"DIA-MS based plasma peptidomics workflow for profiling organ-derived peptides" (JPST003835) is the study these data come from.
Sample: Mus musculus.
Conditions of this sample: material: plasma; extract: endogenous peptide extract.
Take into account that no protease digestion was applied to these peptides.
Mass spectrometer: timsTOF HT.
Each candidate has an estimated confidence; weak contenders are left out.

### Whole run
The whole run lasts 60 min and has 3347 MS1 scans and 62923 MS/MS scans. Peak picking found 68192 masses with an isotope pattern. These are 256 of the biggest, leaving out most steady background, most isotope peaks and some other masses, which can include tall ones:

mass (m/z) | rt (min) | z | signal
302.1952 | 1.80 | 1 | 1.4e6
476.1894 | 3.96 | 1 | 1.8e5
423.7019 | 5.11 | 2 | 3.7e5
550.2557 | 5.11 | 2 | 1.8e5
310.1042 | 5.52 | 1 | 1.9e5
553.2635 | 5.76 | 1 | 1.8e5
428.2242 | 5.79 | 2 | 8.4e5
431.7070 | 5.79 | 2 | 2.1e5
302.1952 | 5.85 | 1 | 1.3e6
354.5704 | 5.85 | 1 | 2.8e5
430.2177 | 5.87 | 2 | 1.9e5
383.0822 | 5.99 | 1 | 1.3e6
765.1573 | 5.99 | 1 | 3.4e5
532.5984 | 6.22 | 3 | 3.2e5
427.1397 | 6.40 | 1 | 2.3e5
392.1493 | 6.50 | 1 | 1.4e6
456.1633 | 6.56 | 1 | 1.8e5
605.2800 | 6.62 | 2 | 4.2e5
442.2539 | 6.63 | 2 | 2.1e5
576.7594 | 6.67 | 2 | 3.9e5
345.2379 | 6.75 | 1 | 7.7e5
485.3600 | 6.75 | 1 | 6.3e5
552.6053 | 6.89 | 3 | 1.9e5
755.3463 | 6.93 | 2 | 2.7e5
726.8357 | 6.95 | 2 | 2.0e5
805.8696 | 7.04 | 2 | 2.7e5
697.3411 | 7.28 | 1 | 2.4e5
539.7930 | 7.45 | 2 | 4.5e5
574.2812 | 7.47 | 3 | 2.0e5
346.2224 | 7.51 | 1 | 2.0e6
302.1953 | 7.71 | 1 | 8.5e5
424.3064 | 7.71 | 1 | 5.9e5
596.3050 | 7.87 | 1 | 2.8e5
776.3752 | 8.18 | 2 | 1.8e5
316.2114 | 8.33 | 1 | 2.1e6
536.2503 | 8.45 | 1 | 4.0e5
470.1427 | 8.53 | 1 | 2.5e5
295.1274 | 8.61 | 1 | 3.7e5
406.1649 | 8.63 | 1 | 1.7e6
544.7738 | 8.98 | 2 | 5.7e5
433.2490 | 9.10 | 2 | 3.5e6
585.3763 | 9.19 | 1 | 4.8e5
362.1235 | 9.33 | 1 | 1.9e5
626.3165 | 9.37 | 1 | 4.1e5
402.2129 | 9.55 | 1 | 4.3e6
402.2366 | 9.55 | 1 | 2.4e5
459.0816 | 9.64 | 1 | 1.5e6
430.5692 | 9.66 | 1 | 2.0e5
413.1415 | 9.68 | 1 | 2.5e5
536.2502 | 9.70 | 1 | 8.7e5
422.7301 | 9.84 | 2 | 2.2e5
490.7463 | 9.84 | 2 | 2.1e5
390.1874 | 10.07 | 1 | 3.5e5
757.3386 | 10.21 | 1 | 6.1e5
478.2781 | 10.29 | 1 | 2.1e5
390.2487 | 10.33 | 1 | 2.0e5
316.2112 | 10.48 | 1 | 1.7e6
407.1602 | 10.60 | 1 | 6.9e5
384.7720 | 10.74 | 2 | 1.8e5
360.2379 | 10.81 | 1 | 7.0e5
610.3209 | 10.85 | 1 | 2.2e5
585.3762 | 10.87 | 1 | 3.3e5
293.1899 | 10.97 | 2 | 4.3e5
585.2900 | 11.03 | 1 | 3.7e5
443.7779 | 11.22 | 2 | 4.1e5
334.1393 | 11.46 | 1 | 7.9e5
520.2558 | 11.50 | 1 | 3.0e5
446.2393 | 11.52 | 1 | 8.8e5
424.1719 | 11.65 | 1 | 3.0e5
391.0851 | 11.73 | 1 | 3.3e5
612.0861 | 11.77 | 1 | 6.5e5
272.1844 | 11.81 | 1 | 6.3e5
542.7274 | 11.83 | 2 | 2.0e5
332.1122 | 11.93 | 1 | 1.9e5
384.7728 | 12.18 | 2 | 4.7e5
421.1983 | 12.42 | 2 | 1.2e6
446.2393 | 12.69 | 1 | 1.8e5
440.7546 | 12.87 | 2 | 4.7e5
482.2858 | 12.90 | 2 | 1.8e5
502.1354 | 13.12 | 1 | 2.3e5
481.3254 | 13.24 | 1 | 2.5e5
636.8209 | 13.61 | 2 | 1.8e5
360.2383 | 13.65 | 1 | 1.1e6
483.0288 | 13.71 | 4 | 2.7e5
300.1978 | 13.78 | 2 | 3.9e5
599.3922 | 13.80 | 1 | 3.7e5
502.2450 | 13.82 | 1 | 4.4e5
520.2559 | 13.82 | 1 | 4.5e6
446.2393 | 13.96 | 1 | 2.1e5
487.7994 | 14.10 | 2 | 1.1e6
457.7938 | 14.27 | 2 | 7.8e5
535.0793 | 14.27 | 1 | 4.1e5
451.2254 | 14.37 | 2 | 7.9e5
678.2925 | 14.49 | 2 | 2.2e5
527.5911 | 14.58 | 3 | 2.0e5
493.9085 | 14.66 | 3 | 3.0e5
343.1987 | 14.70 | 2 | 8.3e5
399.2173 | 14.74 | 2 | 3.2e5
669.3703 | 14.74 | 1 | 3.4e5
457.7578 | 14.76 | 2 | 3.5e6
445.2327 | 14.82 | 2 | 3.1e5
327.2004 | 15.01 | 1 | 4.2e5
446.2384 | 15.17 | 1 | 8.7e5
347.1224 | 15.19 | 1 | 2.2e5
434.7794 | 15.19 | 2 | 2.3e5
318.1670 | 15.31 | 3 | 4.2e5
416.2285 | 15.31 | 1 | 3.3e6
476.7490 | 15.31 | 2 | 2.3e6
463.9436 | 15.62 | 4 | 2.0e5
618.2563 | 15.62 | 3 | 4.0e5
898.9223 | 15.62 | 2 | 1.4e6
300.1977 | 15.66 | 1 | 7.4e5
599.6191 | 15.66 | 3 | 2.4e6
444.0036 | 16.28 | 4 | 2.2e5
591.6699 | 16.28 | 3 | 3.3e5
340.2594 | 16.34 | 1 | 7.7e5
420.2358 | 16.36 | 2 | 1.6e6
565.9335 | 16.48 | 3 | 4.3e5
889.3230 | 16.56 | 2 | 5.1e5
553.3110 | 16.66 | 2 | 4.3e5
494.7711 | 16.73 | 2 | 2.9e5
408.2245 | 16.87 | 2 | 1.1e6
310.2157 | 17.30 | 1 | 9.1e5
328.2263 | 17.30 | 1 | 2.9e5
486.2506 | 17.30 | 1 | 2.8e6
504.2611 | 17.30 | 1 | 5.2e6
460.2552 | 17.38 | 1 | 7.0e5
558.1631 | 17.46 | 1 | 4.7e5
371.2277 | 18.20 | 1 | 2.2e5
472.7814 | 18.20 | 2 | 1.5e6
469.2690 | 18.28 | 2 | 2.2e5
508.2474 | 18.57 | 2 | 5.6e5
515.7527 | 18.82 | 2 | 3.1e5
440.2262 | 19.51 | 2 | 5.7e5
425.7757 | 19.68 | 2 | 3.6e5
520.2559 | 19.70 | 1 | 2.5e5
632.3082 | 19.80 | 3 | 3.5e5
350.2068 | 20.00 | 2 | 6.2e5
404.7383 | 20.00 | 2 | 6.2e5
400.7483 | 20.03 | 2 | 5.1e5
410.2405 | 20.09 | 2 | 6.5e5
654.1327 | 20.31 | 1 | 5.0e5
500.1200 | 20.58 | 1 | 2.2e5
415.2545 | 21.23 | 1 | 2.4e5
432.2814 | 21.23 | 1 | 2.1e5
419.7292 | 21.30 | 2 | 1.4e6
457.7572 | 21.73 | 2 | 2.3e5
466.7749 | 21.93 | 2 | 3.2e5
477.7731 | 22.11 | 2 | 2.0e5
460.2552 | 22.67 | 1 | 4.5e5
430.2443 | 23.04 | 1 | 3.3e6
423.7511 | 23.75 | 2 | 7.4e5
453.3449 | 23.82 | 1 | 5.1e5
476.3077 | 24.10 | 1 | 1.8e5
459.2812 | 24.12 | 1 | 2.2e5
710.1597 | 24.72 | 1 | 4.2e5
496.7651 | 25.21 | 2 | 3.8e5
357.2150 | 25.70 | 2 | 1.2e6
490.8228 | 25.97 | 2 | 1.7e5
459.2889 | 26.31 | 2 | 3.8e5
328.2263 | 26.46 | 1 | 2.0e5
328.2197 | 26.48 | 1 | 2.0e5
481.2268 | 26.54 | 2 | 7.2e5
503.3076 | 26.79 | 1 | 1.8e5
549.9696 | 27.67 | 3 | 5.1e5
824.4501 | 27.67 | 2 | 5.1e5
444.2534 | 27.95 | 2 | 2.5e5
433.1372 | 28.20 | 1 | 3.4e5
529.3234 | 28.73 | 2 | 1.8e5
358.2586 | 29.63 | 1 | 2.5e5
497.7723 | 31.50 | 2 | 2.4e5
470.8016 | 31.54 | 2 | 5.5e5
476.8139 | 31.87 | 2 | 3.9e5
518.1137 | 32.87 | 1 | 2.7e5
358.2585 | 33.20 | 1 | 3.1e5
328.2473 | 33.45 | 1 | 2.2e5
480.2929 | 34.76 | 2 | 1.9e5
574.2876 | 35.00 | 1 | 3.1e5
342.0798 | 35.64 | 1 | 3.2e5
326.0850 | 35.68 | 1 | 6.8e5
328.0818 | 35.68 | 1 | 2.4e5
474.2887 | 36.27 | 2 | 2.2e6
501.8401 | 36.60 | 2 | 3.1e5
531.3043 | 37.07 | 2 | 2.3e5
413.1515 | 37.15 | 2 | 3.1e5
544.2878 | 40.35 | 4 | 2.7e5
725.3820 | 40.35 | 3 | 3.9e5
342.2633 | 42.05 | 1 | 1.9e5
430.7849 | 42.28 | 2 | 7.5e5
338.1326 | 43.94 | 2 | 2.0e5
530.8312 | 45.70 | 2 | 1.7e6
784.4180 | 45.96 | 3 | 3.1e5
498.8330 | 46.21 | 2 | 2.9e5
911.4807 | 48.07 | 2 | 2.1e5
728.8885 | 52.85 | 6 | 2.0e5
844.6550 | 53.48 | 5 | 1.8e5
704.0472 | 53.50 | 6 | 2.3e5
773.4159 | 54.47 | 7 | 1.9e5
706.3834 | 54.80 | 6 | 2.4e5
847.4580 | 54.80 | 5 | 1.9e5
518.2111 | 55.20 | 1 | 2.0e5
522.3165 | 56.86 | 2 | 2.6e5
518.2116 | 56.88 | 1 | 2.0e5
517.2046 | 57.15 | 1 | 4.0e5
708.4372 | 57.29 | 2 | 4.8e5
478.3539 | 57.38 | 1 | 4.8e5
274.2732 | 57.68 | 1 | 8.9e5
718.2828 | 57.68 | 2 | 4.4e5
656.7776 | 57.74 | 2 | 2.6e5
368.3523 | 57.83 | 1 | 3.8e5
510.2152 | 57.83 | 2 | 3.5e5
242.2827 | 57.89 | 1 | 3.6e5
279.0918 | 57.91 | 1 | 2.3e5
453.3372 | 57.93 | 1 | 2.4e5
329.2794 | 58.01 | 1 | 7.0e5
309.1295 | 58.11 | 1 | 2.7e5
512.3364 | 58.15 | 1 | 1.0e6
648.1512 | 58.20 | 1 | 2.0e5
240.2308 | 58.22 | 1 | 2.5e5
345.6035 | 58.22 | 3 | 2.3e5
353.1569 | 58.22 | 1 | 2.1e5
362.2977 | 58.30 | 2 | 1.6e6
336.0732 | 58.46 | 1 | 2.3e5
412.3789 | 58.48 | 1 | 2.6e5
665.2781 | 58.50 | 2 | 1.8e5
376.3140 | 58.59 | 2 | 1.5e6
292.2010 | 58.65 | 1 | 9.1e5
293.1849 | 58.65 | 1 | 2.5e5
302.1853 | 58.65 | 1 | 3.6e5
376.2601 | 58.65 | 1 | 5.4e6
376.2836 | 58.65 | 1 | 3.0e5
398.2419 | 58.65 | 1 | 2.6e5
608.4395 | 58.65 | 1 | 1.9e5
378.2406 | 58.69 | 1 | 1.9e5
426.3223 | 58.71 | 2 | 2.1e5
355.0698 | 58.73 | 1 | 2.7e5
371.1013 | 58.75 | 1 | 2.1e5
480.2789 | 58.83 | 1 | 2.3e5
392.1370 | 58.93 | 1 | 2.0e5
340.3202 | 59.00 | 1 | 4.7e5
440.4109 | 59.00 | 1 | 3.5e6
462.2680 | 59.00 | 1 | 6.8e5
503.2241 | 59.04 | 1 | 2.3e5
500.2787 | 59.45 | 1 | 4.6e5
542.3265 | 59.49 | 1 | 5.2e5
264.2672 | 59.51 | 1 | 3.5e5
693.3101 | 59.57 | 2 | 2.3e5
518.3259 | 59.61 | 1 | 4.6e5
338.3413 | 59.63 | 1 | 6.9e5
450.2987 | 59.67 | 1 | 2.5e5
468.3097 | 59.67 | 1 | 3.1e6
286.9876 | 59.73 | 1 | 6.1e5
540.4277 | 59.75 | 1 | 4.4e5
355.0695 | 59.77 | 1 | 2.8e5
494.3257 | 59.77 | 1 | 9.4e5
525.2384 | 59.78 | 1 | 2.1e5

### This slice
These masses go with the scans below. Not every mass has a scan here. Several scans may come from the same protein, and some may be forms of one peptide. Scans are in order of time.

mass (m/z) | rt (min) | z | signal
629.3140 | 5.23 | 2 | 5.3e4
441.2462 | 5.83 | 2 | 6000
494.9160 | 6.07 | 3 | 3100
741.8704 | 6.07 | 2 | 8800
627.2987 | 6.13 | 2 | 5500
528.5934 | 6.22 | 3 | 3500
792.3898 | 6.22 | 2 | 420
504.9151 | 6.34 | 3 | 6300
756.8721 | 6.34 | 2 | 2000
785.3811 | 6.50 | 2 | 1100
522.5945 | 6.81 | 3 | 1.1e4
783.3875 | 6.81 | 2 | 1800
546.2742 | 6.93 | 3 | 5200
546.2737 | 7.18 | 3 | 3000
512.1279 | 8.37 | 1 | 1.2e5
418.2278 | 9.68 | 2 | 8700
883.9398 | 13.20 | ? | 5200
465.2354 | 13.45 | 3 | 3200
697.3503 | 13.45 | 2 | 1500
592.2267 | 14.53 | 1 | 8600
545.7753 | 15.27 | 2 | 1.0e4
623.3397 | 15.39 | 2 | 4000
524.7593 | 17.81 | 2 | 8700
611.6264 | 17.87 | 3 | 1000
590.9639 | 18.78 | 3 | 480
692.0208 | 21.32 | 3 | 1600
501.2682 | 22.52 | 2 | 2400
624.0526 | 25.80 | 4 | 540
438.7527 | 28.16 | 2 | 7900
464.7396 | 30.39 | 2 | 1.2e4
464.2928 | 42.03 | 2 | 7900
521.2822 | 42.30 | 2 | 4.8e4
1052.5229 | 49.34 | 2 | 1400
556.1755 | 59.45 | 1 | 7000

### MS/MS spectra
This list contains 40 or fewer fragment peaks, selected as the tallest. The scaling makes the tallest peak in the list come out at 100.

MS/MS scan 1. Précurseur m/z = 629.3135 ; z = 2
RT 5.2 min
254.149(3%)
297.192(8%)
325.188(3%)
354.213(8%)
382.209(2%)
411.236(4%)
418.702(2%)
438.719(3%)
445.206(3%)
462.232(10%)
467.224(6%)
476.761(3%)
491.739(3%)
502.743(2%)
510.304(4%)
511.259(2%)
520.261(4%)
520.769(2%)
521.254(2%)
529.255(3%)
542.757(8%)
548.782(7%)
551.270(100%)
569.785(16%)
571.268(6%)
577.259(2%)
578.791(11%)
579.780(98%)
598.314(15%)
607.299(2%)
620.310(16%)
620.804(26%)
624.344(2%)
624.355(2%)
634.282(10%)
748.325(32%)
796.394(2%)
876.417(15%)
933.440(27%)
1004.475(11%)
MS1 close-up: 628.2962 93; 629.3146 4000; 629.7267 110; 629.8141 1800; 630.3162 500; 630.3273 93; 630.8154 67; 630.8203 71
ID: VGPAGKNGDRGET
Chance of being right: 0.99
Protein: Collagen alpha-1(I) chain (Col1a1, P11087)
Matched peaks: 462.23 [y4], 577.26 [y5], 634.28 [y6], 748.33 [y7], 876.42 [y8], 933.44 [y9], 467.22 [y9 2+], 1004.48 [y10], 502.74 [y10 2+], 551.27 [y11 2+], 579.78 [y12 2+], 254.15 [b3], 325.19 [b4], 382.21 [b5], 510.30 [b6], 624.34 [b7], 796.39 [b9], 569.79 [b12 2+], 445.21 [y4-NH3], 542.76 [y11-NH3 2+], 571.27 [y12-NH3 2+], 297.19 [a4], 354.21 [a5], 620.31 [p-H2O 2+], 620.80 [p-NH3 2+]

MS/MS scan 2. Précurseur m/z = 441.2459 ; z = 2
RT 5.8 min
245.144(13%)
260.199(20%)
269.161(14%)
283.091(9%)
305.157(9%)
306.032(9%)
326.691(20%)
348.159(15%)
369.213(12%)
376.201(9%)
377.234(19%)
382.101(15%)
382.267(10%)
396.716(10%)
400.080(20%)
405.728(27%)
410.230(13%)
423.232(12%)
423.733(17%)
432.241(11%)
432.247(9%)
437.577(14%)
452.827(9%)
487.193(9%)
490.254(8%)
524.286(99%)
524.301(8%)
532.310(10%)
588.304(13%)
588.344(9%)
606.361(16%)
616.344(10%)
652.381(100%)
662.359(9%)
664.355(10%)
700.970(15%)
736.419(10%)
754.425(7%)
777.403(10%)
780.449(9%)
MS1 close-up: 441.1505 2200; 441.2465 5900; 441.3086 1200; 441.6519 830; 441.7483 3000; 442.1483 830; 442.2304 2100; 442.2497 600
ID: AGTKTTRF
Chance of being right: 0.98
Protein: Homeodomain-interacting protein kinase 1 (Hipk1, O88904) (or a close relative)
Matched peaks: 423.23 [y3], 524.29 [y4], 652.38 [y5], 326.69 [y5 2+], 405.73 [y7 2+], 305.16 [y2-NH3], 396.72 [y7-H2O 2+], 432.24 [p-H2O 2+], 432.25 [TKTT internal]

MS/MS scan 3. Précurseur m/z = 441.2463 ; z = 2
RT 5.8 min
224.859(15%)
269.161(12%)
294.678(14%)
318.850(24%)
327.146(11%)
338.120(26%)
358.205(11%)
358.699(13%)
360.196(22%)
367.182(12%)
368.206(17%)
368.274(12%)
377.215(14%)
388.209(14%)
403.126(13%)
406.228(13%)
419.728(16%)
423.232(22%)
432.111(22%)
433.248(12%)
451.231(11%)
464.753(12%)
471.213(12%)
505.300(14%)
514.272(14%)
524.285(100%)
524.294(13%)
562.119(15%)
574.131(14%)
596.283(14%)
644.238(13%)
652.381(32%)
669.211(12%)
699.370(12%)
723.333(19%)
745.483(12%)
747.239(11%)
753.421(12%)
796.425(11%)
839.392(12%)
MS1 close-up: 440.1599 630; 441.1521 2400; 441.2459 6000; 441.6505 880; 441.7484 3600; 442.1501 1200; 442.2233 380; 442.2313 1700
The same precursor as scan 2 and at about the same time. Recurring here: scan 2's y3, y4 and y5.
ID: AGTKTTRF
Chance of being right: 0.98
Protein: Homeodomain-interacting protein kinase 1 (Hipk1, O88904) (or a close relative)
Matched peaks: 423.23 [y3], 524.29 [y4], 652.38 [y5], 753.42 [y6], 377.22 [y6 2+], 358.21 [b4], 368.21 [y6-H2O 2+], 699.37 [b7-NH3]

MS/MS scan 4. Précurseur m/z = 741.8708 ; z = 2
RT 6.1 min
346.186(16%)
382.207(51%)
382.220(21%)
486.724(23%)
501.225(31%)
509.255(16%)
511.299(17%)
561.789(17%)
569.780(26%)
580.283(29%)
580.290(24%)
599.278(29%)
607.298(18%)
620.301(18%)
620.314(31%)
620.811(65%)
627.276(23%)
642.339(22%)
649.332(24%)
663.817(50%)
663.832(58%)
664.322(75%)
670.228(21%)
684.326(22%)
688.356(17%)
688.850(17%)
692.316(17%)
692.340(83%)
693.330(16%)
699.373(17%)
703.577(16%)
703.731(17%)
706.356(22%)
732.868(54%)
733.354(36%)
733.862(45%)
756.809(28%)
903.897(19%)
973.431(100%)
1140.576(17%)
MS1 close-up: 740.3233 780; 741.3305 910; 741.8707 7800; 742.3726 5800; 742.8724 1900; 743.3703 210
Compared with scan 1, this peptide measures about 225.11 Da heavier. Recurring here: that scan's b5 and b12 2+. Shifted by that mass, divided by the ion's charge: that scan's y7 to 973.43 (y10 here), y11 2+ to 663.82 (y14 2+ here), y12 2+ to 692.34 (y15 2+ here).
ID: VGPAGKNGDRGETGPA
Chance of being right: 0.90
Protein: Collagen alpha-1(I) chain (Col1a1, P11087)
Matched peaks: 973.43 [y10], 663.82 [y14 2+], 692.34 [y15 2+], 382.21 [b5], 569.78 [b12 2+], 620.30 [b13 2+], 732.87 [p-H2O 2+], 733.35 [p-NH3 2+], 664.32 [y14 2+ isotope], 733.86 [p-NH3 2+ isotope]

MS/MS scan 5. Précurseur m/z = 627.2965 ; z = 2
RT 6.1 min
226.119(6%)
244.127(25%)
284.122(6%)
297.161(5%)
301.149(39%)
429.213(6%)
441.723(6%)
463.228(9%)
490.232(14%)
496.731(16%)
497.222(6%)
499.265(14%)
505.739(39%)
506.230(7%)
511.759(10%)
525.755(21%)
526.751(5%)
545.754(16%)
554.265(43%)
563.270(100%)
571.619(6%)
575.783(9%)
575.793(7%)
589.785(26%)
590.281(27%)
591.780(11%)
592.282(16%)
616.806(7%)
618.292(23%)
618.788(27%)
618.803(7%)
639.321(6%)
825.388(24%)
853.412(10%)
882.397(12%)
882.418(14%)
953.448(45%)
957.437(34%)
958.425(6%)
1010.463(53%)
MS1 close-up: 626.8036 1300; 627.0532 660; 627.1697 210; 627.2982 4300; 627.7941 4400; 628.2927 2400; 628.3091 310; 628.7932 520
ID: AGPAGERGEQGPAG
Chance of being right: 0.99
Protein: Collagen alpha-1(I) chain (Col1a1, P11087)
Matched peaks: 244.13 [y3], 301.15 [y4], 429.21 [y5], 957.44 [y10], 563.27 [y12 2+], 591.78 [y13 2+], 226.12 [b3], 297.16 [b4], 639.32 [b7], 825.39 [b9], 953.45 [b10], 1010.46 [b11], 505.74 [b11 2+], 554.27 [b12 2+], 589.79 [b13 2+], 882.40 [y9-H2O], 506.23 [y11-NH3 2+], 496.73 [b11-H2O 2+], 497.22 [b11-NH3 2+], 545.75 [b12-NH3 2+], 618.29 [p-H2O 2+], 618.79 [p-NH3 2+], 590.28 [b13 2+ isotope]

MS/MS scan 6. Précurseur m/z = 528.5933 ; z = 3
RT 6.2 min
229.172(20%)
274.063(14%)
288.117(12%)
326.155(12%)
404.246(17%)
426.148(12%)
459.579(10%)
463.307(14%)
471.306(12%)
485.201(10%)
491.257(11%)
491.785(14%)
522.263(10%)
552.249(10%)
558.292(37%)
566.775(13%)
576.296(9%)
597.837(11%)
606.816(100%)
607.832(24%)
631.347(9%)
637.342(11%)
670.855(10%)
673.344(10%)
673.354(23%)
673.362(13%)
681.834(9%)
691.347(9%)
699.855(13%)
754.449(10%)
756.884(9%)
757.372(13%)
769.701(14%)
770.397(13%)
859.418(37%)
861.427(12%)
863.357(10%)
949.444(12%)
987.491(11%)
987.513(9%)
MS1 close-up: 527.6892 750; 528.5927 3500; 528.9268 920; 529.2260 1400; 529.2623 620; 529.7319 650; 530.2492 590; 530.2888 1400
ID: ADGQPGAKGEPGDTGVK
Chance of being right: 0.99
Protein: Collagen alpha-1(I) chain (Col1a1, P11087)
Matched peaks: 404.25 [y4], 576.30 [y6], 673.35 [y7], 859.42 [y9], 987.51 [y10], 558.29 [y12 2+], 606.82 [y13 2+], 670.86 [y14 2+]

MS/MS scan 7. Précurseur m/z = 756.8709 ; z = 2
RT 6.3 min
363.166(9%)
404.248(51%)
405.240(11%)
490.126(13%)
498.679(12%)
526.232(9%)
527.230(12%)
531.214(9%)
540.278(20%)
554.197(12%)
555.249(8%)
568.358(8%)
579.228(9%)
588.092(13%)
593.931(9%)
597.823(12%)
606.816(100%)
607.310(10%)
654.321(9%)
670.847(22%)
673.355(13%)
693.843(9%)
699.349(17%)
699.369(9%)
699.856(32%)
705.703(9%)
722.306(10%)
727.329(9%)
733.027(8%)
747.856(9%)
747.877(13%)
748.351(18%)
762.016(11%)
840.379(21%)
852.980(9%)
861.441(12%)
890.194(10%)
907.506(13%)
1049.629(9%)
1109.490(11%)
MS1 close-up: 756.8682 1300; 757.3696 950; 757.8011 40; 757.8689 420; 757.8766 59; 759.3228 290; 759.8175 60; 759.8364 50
Compared with scan 6, this peptide measures about 71.03 Da lighter. Recurring here: that scan's y4, y7, y13 2+ and y14 2+.
ID: DGQPGAKGEPGDTGVK
Chance of being right: 0.90
Protein: Collagen alpha-1(I) chain (Col1a1, P11087)
Matched peaks: 404.25 [y4], 673.36 [y7], 606.82 [y13 2+], 670.85 [y14 2+], 699.35 [y15 2+], 526.23 [b6], 654.32 [b7], 840.38 [b9], 1109.49 [b12], 555.25 [b12 2+], 747.86 [p-H2O 2+], 748.35 [p-NH3 2+], 540.28 [PGAKGE internal]

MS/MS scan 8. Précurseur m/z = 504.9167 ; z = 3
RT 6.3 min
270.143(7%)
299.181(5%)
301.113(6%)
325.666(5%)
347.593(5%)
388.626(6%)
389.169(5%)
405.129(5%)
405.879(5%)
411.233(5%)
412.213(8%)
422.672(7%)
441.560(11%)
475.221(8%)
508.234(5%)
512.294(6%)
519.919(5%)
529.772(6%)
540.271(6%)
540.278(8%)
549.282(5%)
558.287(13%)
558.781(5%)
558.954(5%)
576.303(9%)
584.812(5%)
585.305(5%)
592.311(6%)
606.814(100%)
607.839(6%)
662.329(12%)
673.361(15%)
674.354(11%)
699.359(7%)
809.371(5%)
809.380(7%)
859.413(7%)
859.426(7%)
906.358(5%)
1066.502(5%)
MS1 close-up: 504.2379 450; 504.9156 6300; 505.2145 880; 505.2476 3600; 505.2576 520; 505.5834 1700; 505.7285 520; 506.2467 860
Same neutral mass as scan 7, in a different charge state and at about the same time. Shared peaks include scan 7's y7, y13 2+ and y15 2+.
ID: DGQPGAKGEPGDTGVK
Chance of being right: 0.90
Protein: Collagen alpha-1(I) chain (Col1a1, P11087)
Matched peaks: 576.30 [y6], 673.36 [y7], 859.41 [y9], 529.77 [y11 2+], 558.29 [y12 2+], 606.81 [y13 2+], 699.36 [y15 2+], 301.11 [b3], 549.28 [y12-H2O 2+], 662.33 [y14-NH3 2+], 411.23 [PGAKG internal], 540.28 [PGAKGE internal]

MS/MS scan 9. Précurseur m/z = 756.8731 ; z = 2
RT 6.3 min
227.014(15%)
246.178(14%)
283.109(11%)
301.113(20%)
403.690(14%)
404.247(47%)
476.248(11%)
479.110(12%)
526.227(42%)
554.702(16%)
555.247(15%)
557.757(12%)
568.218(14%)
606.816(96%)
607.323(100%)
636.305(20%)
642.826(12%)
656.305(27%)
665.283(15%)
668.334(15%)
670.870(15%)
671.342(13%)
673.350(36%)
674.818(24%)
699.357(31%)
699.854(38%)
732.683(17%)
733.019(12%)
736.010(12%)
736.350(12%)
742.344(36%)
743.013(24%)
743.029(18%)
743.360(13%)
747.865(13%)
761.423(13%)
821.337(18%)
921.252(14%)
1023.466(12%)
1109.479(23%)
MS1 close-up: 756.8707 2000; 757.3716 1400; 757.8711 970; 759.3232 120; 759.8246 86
Same neutral mass as scan 8, at another charge and at about the same time. Shared peaks include scan 8's b3, y7, y13 2+ and y15 2+.
ID: DGQPGAKGEPGDTGVK
Chance of being right: 0.90
Protein: Collagen alpha-1(I) chain (Col1a1, P11087)
Matched peaks: 246.18 [y2], 404.25 [y4], 673.35 [y7], 606.82 [y13 2+], 699.36 [y15 2+], 301.11 [b3], 526.23 [b6], 1109.48 [b12], 555.25 [b12 2+], 283.11 [b3-H2O], 636.31 [b7-H2O], 674.82 [b15-H2O 2+], 747.87 [p-H2O 2+], 607.32 [y13 2+ isotope], 699.85 [y15 2+ isotope]

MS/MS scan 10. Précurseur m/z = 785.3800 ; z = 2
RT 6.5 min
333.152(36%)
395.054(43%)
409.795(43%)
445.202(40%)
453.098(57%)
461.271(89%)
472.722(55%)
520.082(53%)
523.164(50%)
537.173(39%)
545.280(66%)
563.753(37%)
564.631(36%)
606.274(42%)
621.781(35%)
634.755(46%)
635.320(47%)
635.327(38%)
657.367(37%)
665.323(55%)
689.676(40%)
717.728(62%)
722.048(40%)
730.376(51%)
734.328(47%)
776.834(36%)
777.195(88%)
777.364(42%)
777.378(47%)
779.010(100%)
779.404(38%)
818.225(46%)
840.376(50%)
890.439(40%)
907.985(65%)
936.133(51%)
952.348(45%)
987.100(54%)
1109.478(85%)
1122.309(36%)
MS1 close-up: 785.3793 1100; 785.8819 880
Compared with scan 9, this peptide measures about 57.01 Da heavier. The peaks in common include scan 9's b12. Moved by the same mass, divided by the ion's charge: that scan's y4 to 461.27 (y5 here), y7 to 730.38 (y8 here), y13 2+ to 635.33 (y14 2+ here).
ID: DGQPGAKGEPGDTGVKG
Chance of being right: 0.60
Competing matches: something else 0.40
Protein: Collagen alpha-1(I) chain (Col1a1, P11087), if the peptide is right
Matched peaks: 461.27 [y5], 730.38 [y8], 635.33 [y14 2+], 840.38 [b9], 1109.48 [b12]

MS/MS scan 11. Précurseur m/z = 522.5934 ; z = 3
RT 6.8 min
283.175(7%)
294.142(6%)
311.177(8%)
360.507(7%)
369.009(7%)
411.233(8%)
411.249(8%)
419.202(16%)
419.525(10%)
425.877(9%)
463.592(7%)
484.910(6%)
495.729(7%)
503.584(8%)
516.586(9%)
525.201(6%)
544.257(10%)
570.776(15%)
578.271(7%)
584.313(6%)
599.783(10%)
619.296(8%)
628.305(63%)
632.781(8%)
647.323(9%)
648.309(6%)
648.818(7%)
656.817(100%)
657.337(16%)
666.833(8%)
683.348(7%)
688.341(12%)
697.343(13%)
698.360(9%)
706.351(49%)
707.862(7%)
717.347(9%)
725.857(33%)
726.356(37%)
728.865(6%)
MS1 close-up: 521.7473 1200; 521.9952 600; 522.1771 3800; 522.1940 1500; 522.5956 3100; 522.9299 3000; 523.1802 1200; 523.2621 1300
ID: GPVGPAGKNGDRGETGP
Chance of being right: 0.90
Protein: Collagen alpha-1(I) chain (Col1a1, P11087)
Matched peaks: 544.26 [y11 2+], 628.31 [y13 2+], 656.82 [y14 2+], 706.35 [y15 2+], 503.58 [y16 3+], 311.18 [b4], 697.34 [b15 2+], 725.86 [b16 2+], 570.78 [y12-H2O 2+], 619.30 [y13-H2O 2+], 648.31 [y14-NH3 2+], 688.34 [b15-H2O 2+], 717.35 [b16-NH3 2+], 283.18 [a4], 516.59 [p-H2O 3+], 726.36 [b16 2+ isotope]

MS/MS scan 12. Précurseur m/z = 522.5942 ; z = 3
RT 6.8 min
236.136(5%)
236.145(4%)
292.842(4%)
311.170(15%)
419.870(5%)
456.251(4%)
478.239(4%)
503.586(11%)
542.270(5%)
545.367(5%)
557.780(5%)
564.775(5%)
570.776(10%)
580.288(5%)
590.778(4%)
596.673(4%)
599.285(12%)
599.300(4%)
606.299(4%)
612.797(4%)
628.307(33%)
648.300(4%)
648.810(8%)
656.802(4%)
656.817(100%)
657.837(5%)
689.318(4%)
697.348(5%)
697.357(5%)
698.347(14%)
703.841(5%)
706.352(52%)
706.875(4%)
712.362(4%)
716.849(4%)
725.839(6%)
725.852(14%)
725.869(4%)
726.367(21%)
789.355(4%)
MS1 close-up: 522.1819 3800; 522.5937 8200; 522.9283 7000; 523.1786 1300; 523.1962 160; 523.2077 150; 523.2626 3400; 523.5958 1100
The same precursor as scan 11 and at about the same time. Shared peaks include scan 11's b4, b15 2+, b16 2+, y13 2+, y14 2+, y15 2+ and y16 3+.
ID: GPVGPAGKNGDRGETGP
Chance of being right: 0.90
Protein: Collagen alpha-1(I) chain (Col1a1, P11087)
Matched peaks: 628.31 [y13 2+], 656.82 [y14 2+], 706.35 [y15 2+], 503.59 [y16 3+], 311.17 [b4], 697.35 [b15 2+], 725.85 [b16 2+], 599.29 [y6-NH3], 570.78 [y12-H2O 2+], 648.30 [y14-NH3 2+], 716.85 [b16-H2O 2+]

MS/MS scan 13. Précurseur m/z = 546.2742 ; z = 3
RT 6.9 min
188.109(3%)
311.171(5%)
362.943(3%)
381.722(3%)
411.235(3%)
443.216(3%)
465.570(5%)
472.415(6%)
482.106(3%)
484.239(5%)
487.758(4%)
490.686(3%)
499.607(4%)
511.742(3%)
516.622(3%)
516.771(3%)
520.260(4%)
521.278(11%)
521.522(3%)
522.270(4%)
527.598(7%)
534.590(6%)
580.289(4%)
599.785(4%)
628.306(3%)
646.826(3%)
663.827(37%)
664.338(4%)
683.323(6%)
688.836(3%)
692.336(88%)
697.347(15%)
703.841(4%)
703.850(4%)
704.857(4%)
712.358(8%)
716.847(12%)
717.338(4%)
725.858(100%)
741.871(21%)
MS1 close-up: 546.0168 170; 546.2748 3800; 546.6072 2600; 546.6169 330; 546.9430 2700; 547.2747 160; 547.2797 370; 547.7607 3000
Compared with scan 12, this peptide measures about 71.04 Da heavier. Shared peaks include that scan's b4, b15 2+ and b16 2+. Moved by the same mass, divided by the ion's charge: that scan's y13 2+ to 663.83 (y14 2+ here), y14 2+ to 692.34 (y15 2+ here), y15 2+ to 741.87 (y16 2+ here).
ID: GPVGPAGKNGDRGETGPA
Chance of being right: 0.90
Protein: Collagen alpha-1(I) chain (Col1a1, P11087)
Matched peaks: 663.83 [y14 2+], 692.34 [y15 2+], 741.87 [y16 2+], 311.17 [b4], 646.83 [b14 2+], 697.35 [b15 2+], 725.86 [b16 2+], 688.84 [b15-NH3 2+], 716.85 [b16-H2O 2+], 717.34 [b16-NH3 2+]

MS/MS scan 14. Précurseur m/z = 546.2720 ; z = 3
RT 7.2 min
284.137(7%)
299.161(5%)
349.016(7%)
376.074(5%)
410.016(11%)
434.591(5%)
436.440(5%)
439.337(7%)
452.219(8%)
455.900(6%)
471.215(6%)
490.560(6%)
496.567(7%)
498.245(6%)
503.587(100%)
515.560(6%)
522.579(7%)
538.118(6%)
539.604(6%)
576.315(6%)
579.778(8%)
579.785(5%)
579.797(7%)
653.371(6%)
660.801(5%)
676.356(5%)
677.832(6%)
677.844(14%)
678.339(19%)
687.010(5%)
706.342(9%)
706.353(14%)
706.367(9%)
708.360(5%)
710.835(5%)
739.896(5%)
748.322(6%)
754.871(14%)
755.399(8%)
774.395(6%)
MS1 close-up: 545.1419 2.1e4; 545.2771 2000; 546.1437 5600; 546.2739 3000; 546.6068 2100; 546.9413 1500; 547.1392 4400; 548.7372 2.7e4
ID: GAPGPVGPAGKNGDRGET
Chance of being right: 0.90
Protein: Collagen alpha-1(I) chain (Col1a1, P11087)
Matched peaks: 748.32 [y7], 579.78 [y12 2+], 677.84 [y14 2+], 706.35 [y15 2+], 754.87 [y16 2+], 503.59 [y16 3+]

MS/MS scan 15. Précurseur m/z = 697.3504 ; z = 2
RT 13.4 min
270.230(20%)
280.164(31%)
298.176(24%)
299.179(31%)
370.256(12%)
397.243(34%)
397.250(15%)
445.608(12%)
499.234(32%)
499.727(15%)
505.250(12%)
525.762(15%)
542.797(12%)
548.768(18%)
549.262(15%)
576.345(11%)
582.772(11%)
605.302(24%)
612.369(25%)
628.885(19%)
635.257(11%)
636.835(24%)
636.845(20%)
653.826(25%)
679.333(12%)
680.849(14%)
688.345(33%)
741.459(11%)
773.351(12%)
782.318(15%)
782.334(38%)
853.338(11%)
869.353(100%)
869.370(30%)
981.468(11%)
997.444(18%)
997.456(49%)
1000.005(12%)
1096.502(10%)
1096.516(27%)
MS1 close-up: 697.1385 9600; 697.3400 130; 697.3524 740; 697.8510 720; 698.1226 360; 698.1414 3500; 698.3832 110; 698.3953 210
ID: SPIVKSFNRNEC
Chance of being right: 0.99
Protein: Immunoglobulin kappa constant (Igkc, P01837)
Matched peaks: 635.26 [y5], 782.32 [y6], 869.35 [y7], 997.46 [y8], 499.23 [y8 2+], 1096.52 [y9], 548.77 [y9 2+], 605.30 [y10 2+], 653.83 [y11 2+], 298.18 [b3], 397.24 [b4], 612.37 [b6], 636.84 [b11 2+], 280.16 [b3-H2O], 688.35 [p-H2O 2+], 505.25 [SFNR internal]

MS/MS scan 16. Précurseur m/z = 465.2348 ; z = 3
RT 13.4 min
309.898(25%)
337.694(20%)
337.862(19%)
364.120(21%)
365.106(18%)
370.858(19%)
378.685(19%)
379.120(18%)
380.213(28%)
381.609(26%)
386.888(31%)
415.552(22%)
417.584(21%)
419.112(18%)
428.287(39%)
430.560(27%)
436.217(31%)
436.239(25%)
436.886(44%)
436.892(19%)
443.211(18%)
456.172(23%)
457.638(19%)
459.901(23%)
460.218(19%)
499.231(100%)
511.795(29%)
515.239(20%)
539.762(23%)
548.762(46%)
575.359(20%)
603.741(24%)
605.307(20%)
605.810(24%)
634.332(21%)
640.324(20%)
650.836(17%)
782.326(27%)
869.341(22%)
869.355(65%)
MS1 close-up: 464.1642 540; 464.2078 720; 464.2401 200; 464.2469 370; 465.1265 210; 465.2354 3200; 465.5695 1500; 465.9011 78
The same neutral mass as scan 15, at another charge and at about the same time. Recurring here: that scan's y6, y7, y8 2+, y9 2+ and y10 2+.
ID: SPIVKSFNRNEC
Chance of being right: 0.99
Protein: Immunoglobulin kappa constant (Igkc, P01837)
Matched peaks: 365.11 [y3], 782.33 [y6], 869.36 [y7], 499.23 [y8 2+], 548.76 [y9 2+], 605.31 [y10 2+], 539.76 [y9-H2O 2+], 428.29 [IVKS internal], 605.81 [y10 2+ isotope]

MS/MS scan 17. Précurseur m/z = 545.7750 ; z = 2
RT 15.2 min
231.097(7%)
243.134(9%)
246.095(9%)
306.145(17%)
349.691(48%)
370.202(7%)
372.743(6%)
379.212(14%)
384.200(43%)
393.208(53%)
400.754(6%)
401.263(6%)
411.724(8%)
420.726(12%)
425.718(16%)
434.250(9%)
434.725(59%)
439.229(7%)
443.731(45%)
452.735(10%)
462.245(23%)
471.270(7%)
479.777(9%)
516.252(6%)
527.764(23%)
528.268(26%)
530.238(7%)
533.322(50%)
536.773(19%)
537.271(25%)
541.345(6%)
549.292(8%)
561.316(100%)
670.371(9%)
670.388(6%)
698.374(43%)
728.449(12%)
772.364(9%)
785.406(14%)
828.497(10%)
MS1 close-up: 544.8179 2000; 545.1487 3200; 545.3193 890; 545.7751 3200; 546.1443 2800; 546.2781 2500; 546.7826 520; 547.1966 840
ID: RGTFVHSTW
Chance of being right: 0.98
Protein: Guanine deaminase (Gda, Q9R111)
Matched peaks: 306.15 [y2], 530.24 [y4], 462.25 [b4], 561.32 [b5], 698.37 [b6], 349.69 [b6 2+], 785.41 [b7], 393.21 [b7 2+], 443.73 [b8 2+], 384.20 [b7-H2O 2+], 434.73 [b8-H2O 2+], 434.25 [a4], 533.32 [a5], 536.77 [p-H2O 2+], 537.27 [p-H2O 2+ isotope]

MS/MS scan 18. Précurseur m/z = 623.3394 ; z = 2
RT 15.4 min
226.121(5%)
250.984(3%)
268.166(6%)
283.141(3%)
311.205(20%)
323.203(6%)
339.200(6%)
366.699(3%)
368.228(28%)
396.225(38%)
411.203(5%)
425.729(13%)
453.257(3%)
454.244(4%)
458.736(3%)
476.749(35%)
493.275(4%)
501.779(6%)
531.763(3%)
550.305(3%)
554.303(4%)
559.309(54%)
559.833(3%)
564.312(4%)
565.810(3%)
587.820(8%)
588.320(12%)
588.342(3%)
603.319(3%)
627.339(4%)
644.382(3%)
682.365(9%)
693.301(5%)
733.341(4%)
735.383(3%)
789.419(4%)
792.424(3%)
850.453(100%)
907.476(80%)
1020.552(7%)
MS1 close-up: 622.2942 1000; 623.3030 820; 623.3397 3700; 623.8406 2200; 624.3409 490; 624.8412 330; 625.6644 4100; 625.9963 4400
ID: AGPIGPAGARGPAGP
Chance of being right: 0.99
Protein: Collagen alpha-1(I) chain (Col1a1, P11087)
Matched peaks: 554.30 [y6], 682.37 [y8], 850.45 [y10], 425.73 [y10 2+], 907.48 [y11], 454.24 [y11 2+], 1020.55 [y12], 559.31 [y13 2+], 587.82 [y14 2+], 226.12 [b3], 339.20 [b4], 396.23 [b5], 493.28 [b6], 564.31 [b7], 453.26 [b11 2+], 501.78 [b12 2+], 565.81 [b14 2+], 603.32 [b8-H2O], 311.21 [a4], 368.23 [a5], 268.17 [GPI internal], 283.14 [GPAG internal]

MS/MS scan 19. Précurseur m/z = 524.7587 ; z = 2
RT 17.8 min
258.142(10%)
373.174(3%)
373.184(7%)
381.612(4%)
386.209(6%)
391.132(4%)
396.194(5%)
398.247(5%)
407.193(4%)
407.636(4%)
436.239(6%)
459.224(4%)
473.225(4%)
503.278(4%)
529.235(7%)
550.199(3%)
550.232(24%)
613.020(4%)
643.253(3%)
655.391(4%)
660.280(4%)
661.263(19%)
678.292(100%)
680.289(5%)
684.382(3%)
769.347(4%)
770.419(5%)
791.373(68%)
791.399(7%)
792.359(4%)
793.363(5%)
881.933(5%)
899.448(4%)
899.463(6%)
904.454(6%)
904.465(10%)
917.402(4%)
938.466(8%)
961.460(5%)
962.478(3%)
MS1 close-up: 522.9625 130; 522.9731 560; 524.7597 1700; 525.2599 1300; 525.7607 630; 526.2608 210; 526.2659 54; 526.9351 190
ID: SGLLQRDEM
Chance of being right: 0.99
Protein: SUN domain-containing protein 2 (Sun2, Q8BJS4)
Matched peaks: 550.23 [y4], 678.29 [y5], 791.37 [y6], 396.19 [y6 2+], 904.45 [y7], 258.14 [b3], 655.39 [b6], 770.42 [b7], 899.46 [b8], 660.28 [y5-H2O], 661.26 [y5-NH3], 529.24 [QRDE internal]

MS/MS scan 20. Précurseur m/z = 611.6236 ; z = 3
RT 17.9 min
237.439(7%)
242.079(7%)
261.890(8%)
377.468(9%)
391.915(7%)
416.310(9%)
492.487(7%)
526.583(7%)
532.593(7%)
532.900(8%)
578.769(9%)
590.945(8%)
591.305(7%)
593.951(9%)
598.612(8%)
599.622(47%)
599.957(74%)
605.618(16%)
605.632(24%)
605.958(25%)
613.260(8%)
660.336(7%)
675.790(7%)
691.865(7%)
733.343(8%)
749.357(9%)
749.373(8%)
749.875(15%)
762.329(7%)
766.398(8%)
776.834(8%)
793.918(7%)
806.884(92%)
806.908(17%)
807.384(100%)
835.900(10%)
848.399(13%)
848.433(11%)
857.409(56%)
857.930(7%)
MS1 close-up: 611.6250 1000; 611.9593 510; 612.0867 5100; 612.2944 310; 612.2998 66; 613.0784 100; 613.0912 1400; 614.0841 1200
ID: DDANVVRDRDLEVDTT
Chance of being right: 0.90
Protein: Collagen alpha-1(I) chain (Col1a1, P11087)
Matched peaks: 766.40 [y13 2+], 578.77 [b10 2+], 749.37 [b13 2+], 806.88 [b14 2+], 857.41 [b15 2+], 848.40 [b15-H2O 2+], 605.62 [p-H2O 3+], 605.96 [p-NH3 3+], 749.88 [b13 2+ isotope], 807.38 [b14 2+ isotope]

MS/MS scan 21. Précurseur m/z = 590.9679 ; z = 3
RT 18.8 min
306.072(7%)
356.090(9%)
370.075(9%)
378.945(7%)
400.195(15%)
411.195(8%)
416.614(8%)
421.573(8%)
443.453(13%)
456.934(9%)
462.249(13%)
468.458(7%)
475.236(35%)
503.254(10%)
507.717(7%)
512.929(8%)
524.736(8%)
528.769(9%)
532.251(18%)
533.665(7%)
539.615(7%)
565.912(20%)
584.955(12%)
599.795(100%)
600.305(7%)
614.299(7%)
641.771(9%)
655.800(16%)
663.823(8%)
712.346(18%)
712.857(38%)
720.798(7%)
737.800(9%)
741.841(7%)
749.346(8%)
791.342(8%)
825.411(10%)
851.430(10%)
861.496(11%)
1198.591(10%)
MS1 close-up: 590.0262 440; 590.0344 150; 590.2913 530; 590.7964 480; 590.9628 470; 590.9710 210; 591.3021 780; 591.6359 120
ID: SFLPQPPQEKSQDGGR
Chance of being right: 0.90
Protein: Collagen alpha-1(I) chain (Col1a1, P11087)
Matched peaks: 532.25 [y5], 1198.59 [y11], 599.80 [y11 2+], 663.82 [y12 2+], 712.35 [y13 2+], 475.24 [y13 3+], 512.93 [y14 3+], 584.96 [p-H2O 3+]

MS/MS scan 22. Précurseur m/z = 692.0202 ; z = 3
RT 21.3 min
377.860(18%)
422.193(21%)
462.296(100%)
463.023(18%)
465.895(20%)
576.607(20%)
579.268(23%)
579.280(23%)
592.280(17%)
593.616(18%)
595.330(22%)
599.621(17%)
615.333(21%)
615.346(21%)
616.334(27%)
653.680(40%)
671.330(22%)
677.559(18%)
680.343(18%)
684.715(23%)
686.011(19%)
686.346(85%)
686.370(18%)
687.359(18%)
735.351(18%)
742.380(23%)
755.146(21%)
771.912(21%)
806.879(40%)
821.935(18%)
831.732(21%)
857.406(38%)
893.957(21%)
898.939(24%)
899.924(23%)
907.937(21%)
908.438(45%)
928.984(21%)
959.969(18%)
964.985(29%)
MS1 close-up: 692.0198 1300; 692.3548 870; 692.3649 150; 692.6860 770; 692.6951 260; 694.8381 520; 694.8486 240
ID: DDANVVRDRDLEVDTTLK
Chance of being right: 0.60
Competing matches: something else 0.40
Protein: Collagen alpha-1(I) chain (Col1a1, P11087), if the peptide is right
Matched peaks: 462.30 [y4], 595.33 [y10 2+], 653.68 [y17 3+], 806.88 [b14 2+], 857.41 [b15 2+], 907.94 [b16 2+], 771.91 [y13-NH3 2+], 898.94 [b16-H2O 2+], 686.35 [p-NH3 3+], 908.44 [b16 2+ isotope]

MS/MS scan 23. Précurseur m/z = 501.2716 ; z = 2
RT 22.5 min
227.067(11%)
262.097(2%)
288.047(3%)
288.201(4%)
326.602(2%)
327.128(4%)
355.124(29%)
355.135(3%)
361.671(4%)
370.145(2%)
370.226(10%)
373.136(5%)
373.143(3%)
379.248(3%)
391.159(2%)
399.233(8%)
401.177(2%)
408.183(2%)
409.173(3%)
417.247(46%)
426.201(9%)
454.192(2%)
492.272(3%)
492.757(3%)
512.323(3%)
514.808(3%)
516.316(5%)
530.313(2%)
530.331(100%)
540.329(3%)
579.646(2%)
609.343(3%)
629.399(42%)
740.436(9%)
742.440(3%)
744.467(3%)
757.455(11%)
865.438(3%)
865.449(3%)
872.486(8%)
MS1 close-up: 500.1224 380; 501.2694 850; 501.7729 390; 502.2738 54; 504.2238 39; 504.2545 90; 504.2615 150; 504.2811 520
ID: EDQVLERL
Chance of being right: 0.90
Protein: Nestin (Nes, Q6P5H2)
Matched peaks: 288.20 [y2], 417.25 [y3], 530.33 [y4], 629.40 [y5], 757.46 [y6], 872.49 [y7], 373.14 [b3], 399.23 [y3-H2O], 512.32 [y4-H2O], 740.44 [y6-NH3], 370.23 [y6-H2O 2+], 227.07 [b2-H2O], 355.12 [b3-H2O], 454.19 [b4-H2O], 492.76 [p-NH3 2+]

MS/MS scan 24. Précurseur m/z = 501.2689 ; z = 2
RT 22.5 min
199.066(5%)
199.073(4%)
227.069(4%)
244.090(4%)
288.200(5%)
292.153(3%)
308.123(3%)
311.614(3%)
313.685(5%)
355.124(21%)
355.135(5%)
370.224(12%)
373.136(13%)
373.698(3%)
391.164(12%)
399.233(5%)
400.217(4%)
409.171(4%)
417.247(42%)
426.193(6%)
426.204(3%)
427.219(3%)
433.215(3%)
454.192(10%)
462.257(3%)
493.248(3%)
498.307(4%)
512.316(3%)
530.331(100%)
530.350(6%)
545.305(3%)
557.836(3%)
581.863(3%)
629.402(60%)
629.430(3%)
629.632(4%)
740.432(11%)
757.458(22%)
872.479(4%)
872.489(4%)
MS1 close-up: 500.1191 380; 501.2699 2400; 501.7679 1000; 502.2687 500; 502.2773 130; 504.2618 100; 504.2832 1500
The same precursor as scan 23 and at about the same time. The peaks in common include that scan's b3, y2, y3, y4, y5, y6 and y7.
ID: EDQVLERL
Chance of being right: 0.99
Protein: Nestin (Nes, Q6P5H2)
Matched peaks: 288.20 [y2], 417.25 [y3], 530.33 [y4], 629.40 [y5], 757.46 [y6], 872.48 [y7], 373.14 [b3], 399.23 [y3-H2O], 400.22 [y3-NH3], 512.32 [y4-H2O], 740.43 [y6-NH3], 370.22 [y6-H2O 2+], 227.07 [b2-H2O], 355.12 [b3-H2O], 454.19 [b4-H2O], 498.31 [VLER internal]

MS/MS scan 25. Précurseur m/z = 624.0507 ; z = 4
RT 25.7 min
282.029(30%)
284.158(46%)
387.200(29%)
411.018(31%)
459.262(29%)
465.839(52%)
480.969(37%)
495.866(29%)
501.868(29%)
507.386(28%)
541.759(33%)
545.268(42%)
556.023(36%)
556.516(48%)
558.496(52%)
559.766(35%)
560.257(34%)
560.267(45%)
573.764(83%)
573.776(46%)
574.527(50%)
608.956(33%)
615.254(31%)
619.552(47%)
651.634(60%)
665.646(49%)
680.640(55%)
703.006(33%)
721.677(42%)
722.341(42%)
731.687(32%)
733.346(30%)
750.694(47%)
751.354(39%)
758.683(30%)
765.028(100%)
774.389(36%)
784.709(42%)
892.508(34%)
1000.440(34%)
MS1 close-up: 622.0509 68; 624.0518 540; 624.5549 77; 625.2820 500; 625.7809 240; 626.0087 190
ID: PGTTQICTQTDPFQQTFIVCPPA
Chance of being right: 0.50
Competing matches: something else 0.50
Protein: Homeodomain-interacting protein kinase 1 (Hipk1, O88904), if the peptide is right
Matched peaks: 284.16 [y3], 560.27 [y20 4+], 619.55 [p-H2O 4+]

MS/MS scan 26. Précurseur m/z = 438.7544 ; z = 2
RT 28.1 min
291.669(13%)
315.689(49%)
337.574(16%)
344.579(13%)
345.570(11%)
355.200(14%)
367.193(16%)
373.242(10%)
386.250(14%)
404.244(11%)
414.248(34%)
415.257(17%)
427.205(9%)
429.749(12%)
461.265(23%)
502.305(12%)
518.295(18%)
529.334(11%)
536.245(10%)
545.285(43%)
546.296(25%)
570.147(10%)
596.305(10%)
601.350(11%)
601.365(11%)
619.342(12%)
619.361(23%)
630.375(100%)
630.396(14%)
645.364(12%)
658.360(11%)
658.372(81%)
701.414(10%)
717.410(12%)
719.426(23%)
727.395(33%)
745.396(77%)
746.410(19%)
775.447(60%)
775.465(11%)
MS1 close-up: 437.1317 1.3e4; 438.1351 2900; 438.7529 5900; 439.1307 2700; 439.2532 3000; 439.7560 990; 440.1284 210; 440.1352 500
ID: TGVRMISL
Chance of being right: 0.99
Protein: 26S proteasome non-ATPase regulatory subunit 3 (Psmd3, P14685)
Matched peaks: 619.36 [y5], 775.45 [y7], 414.25 [b4], 545.29 [b5], 658.37 [b6], 745.40 [b7], 601.35 [y5-H2O], 701.41 [y6-NH3], 727.40 [b7-H2O], 386.25 [a4], 630.38 [a6], 717.41 [a7], 429.75 [p-H2O 2+]

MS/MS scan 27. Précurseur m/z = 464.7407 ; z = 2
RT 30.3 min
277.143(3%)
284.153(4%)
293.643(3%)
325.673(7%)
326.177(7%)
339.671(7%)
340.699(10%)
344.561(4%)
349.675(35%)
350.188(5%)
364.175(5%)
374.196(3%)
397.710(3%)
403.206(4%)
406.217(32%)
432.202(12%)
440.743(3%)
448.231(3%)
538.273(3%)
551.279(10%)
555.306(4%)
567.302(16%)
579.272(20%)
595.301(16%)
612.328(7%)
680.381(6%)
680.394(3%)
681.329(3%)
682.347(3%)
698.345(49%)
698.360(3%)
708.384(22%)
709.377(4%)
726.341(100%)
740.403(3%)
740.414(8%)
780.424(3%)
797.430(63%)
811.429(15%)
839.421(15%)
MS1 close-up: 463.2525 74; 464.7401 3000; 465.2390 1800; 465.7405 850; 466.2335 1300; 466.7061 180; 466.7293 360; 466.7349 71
ID: MGSRFFLA
Chance of being right: 0.99
Protein: Apolipoprotein C-II (Apoc2, Q05020)
Matched peaks: 740.41 [y6], 797.43 [y7], 432.20 [b4], 579.27 [b5], 726.34 [b6], 839.42 [b7], 551.28 [a5], 698.35 [a6], 811.43 [a7], 448.23 [GSRF internal]

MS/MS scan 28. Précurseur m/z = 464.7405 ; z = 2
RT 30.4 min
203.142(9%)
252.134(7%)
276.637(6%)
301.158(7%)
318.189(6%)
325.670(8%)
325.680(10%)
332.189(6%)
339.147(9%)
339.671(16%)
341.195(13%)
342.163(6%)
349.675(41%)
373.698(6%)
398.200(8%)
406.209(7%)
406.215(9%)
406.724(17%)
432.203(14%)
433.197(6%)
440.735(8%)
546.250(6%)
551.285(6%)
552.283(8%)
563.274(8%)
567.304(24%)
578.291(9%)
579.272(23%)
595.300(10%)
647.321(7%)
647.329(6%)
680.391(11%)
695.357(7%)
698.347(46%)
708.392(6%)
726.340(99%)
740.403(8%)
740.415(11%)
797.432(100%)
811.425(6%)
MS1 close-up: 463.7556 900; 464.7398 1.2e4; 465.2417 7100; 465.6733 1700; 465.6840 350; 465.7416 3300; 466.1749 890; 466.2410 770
Same precursor as scan 27 and at about the same time. The peaks in common include scan 27's b4, b5, b6 and y7.
ID: MGSRFFLA
Chance of being right: 0.99
Protein: Apolipoprotein C-II (Apoc2, Q05020)
Matched peaks: 203.14 [y2], 797.43 [y7], 432.20 [b4], 579.27 [b5], 726.34 [b6], 698.35 [a6]

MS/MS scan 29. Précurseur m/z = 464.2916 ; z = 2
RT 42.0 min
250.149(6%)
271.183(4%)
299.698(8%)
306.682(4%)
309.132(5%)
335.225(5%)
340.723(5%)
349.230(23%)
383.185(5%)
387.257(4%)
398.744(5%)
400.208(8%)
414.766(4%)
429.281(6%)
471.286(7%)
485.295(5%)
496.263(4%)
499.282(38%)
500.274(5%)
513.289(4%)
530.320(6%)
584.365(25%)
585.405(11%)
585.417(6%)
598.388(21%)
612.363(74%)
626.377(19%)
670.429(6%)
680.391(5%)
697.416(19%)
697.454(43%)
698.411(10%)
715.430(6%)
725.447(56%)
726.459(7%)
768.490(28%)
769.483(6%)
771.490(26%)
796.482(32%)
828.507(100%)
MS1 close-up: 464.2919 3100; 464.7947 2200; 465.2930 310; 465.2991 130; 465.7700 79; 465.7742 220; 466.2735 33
ID: VGWRLIAL
Chance of being right: 0.99
Protein: Mitofusin-2 (Mfn2, Q80U63)
Matched peaks: 585.41 [y5], 771.49 [y6], 828.51 [y7], 414.77 [y7 2+], 499.28 [b4], 612.36 [b5], 306.68 [b5 2+], 725.45 [b6], 796.48 [b7], 398.74 [b7 2+], 471.29 [a4], 584.37 [a5], 697.45 [a6], 768.49 [a7], 400.21 [GWR internal]

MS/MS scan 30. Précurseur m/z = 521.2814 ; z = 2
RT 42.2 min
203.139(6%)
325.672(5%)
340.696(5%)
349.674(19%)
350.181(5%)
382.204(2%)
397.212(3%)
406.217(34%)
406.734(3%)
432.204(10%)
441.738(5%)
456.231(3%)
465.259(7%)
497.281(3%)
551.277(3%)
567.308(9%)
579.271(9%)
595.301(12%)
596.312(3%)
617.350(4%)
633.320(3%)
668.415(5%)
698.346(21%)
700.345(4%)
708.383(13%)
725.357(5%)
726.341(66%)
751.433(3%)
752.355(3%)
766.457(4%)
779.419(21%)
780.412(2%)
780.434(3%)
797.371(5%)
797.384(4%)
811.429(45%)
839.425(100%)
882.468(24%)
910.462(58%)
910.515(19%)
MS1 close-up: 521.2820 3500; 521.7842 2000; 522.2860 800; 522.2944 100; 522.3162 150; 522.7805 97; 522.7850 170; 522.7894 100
Compared with scan 27, this peptide measures about 113.08 Da heavier. Recurring here: scan 27's b4, b5, b6 and b7. Moved by the same mass: that scan's y7 to 910.52 (y8 here).
ID: MGSRFFLAL
Chance of being right: 0.99
Protein: Apolipoprotein C-II (Apoc2, Q05020)
Matched peaks: 203.14 [y2], 766.46 [y6], 910.52 [y8], 432.20 [b4], 579.27 [b5], 726.34 [b6], 839.43 [b7], 910.46 [b8], 551.28 [a5], 698.35 [a6], 811.43 [a7], 882.47 [a8]

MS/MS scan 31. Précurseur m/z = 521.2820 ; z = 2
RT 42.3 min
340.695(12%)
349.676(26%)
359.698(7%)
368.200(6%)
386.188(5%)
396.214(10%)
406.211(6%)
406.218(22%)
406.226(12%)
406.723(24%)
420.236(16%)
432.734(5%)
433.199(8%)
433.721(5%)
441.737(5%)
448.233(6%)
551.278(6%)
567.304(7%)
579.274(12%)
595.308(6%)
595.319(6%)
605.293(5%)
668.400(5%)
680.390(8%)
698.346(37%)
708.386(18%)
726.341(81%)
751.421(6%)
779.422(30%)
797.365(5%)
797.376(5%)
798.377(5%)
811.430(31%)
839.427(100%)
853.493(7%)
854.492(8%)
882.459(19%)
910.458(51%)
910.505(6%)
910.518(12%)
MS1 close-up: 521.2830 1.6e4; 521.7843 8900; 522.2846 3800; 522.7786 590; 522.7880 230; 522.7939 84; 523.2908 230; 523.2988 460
Same precursor as scan 30 and at about the same time. Recurring here: scan 30's b5, b6, b7, b8 and y8.
ID: MGSRFFLAL
Chance of being right: 0.99
Protein: Apolipoprotein C-II (Apoc2, Q05020)
Matched peaks: 853.49 [y7], 910.52 [y8], 579.27 [b5], 726.34 [b6], 839.43 [b7], 910.46 [b8], 551.28 [a5], 698.35 [a6], 811.43 [a7], 448.23 [GSRF internal], 854.49 [y7 isotope]

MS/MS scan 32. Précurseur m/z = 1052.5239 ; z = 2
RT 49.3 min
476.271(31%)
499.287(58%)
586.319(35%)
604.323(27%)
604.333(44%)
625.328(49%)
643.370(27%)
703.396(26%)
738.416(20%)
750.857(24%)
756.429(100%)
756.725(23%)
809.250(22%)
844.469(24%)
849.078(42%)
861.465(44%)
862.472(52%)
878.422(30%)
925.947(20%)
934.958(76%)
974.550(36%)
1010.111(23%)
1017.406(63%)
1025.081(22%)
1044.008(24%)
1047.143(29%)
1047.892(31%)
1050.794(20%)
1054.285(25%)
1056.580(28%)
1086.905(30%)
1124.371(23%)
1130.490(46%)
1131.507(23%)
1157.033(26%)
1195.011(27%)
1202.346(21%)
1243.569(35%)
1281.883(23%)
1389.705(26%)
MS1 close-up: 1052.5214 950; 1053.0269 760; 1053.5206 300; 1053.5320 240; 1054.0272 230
ID: NQEDDSGSLALLGTVQGSLLS
Chance of being right: 0.90
Protein: Apolipoprotein C-II (Apoc2, Q05020)
Matched peaks: 476.27 [y5], 604.33 [y6], 703.40 [y7], 861.47 [y9], 974.55 [y10], 1017.41 [b10], 1130.49 [b11], 1243.57 [b12], 586.32 [y6-H2O], 1044.01 [p-NH3 2+]

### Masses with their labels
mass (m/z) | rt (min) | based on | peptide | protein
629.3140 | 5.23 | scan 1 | VGPAGKNGDRGET | Col1a1
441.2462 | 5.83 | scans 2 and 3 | AGTKTTRF | Hipk1 (or a close relative)
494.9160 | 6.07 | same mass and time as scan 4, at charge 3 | VGPAGKNGDRGETGPA | Col1a1
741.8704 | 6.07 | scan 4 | VGPAGKNGDRGETGPA | Col1a1
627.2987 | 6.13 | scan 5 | AGPAGERGEQGPAG | Col1a1
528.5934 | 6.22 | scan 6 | ADGQPGAKGEPGDTGVK | Col1a1
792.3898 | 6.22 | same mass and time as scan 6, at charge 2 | ADGQPGAKGEPGDTGVK | Col1a1
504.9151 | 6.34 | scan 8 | DGQPGAKGEPGDTGVK | Col1a1
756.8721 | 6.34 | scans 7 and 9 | DGQPGAKGEPGDTGVK | Col1a1
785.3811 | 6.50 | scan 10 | DGQPGAKGEPGDTGVKG (uncertain) | Col1a1, if the peptide is right
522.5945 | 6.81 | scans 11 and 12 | GPVGPAGKNGDRGETGP | Col1a1
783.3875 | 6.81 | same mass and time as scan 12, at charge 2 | GPVGPAGKNGDRGETGP | Col1a1
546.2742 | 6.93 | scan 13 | GPVGPAGKNGDRGETGPA | Col1a1
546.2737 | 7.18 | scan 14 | GAPGPVGPAGKNGDRGET | Col1a1
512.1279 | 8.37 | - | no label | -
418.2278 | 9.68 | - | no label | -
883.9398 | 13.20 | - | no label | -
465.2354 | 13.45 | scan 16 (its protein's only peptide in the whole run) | SPIVKSFNRNEC | Igkc (rests on one peptide)
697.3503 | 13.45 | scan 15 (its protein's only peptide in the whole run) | SPIVKSFNRNEC | Igkc (rests on one peptide)
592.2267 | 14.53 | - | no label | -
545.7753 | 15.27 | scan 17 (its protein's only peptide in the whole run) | RGTFVHSTW | Gda (rests on one peptide)
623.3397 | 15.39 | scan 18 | AGPIGPAGARGPAGP | Col1a1
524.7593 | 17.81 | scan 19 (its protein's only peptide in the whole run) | SGLLQRDEM | Sun2 (rests on one peptide)
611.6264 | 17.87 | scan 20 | DDANVVRDRDLEVDTT | Col1a1
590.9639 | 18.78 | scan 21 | SFLPQPPQEKSQDGGR | Col1a1
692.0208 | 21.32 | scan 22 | DDANVVRDRDLEVDTTLK (uncertain) | Col1a1, if the peptide is right
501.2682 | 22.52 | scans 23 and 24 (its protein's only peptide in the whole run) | EDQVLERL | Nes (rests on one peptide)
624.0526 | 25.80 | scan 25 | PGTTQICTQTDPFQQTFIVCPPA (uncertain) | Hipk1, if the peptide is right
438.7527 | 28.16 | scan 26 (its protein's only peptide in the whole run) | TGVRMISL | Psmd3 (rests on one peptide)
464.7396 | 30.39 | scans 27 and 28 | MGSRFFLA | Apoc2
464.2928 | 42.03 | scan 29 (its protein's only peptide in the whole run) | VGWRLIAL | Mfn2 (rests on one peptide)
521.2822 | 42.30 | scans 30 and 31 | MGSRFFLAL | Apoc2
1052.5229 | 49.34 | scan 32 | NQEDDSGSLALLGTVQGSLLS | Apoc2
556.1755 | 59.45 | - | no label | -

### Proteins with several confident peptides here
- Scans 1, 4, 5, 6, 7, 8, 9, 11, 12, 13, 14, 18, 20 and 21: 11 peptides of Collagen alpha-1(I) chain (Col1a1, P11087). These scans cover residues 614-627, 808-824, 1041-1061, 1064-1078, 1188-1203 and 1208-1223 of its 1453 residues. Scans 10 and 22 may belong here too.
- Scans 27, 28, 30, 31 and 32: 3 peptides of Apolipoprotein C-II (Apoc2, Q05020). These scans cover residues 1-9 and 23-43 of its 97 residues.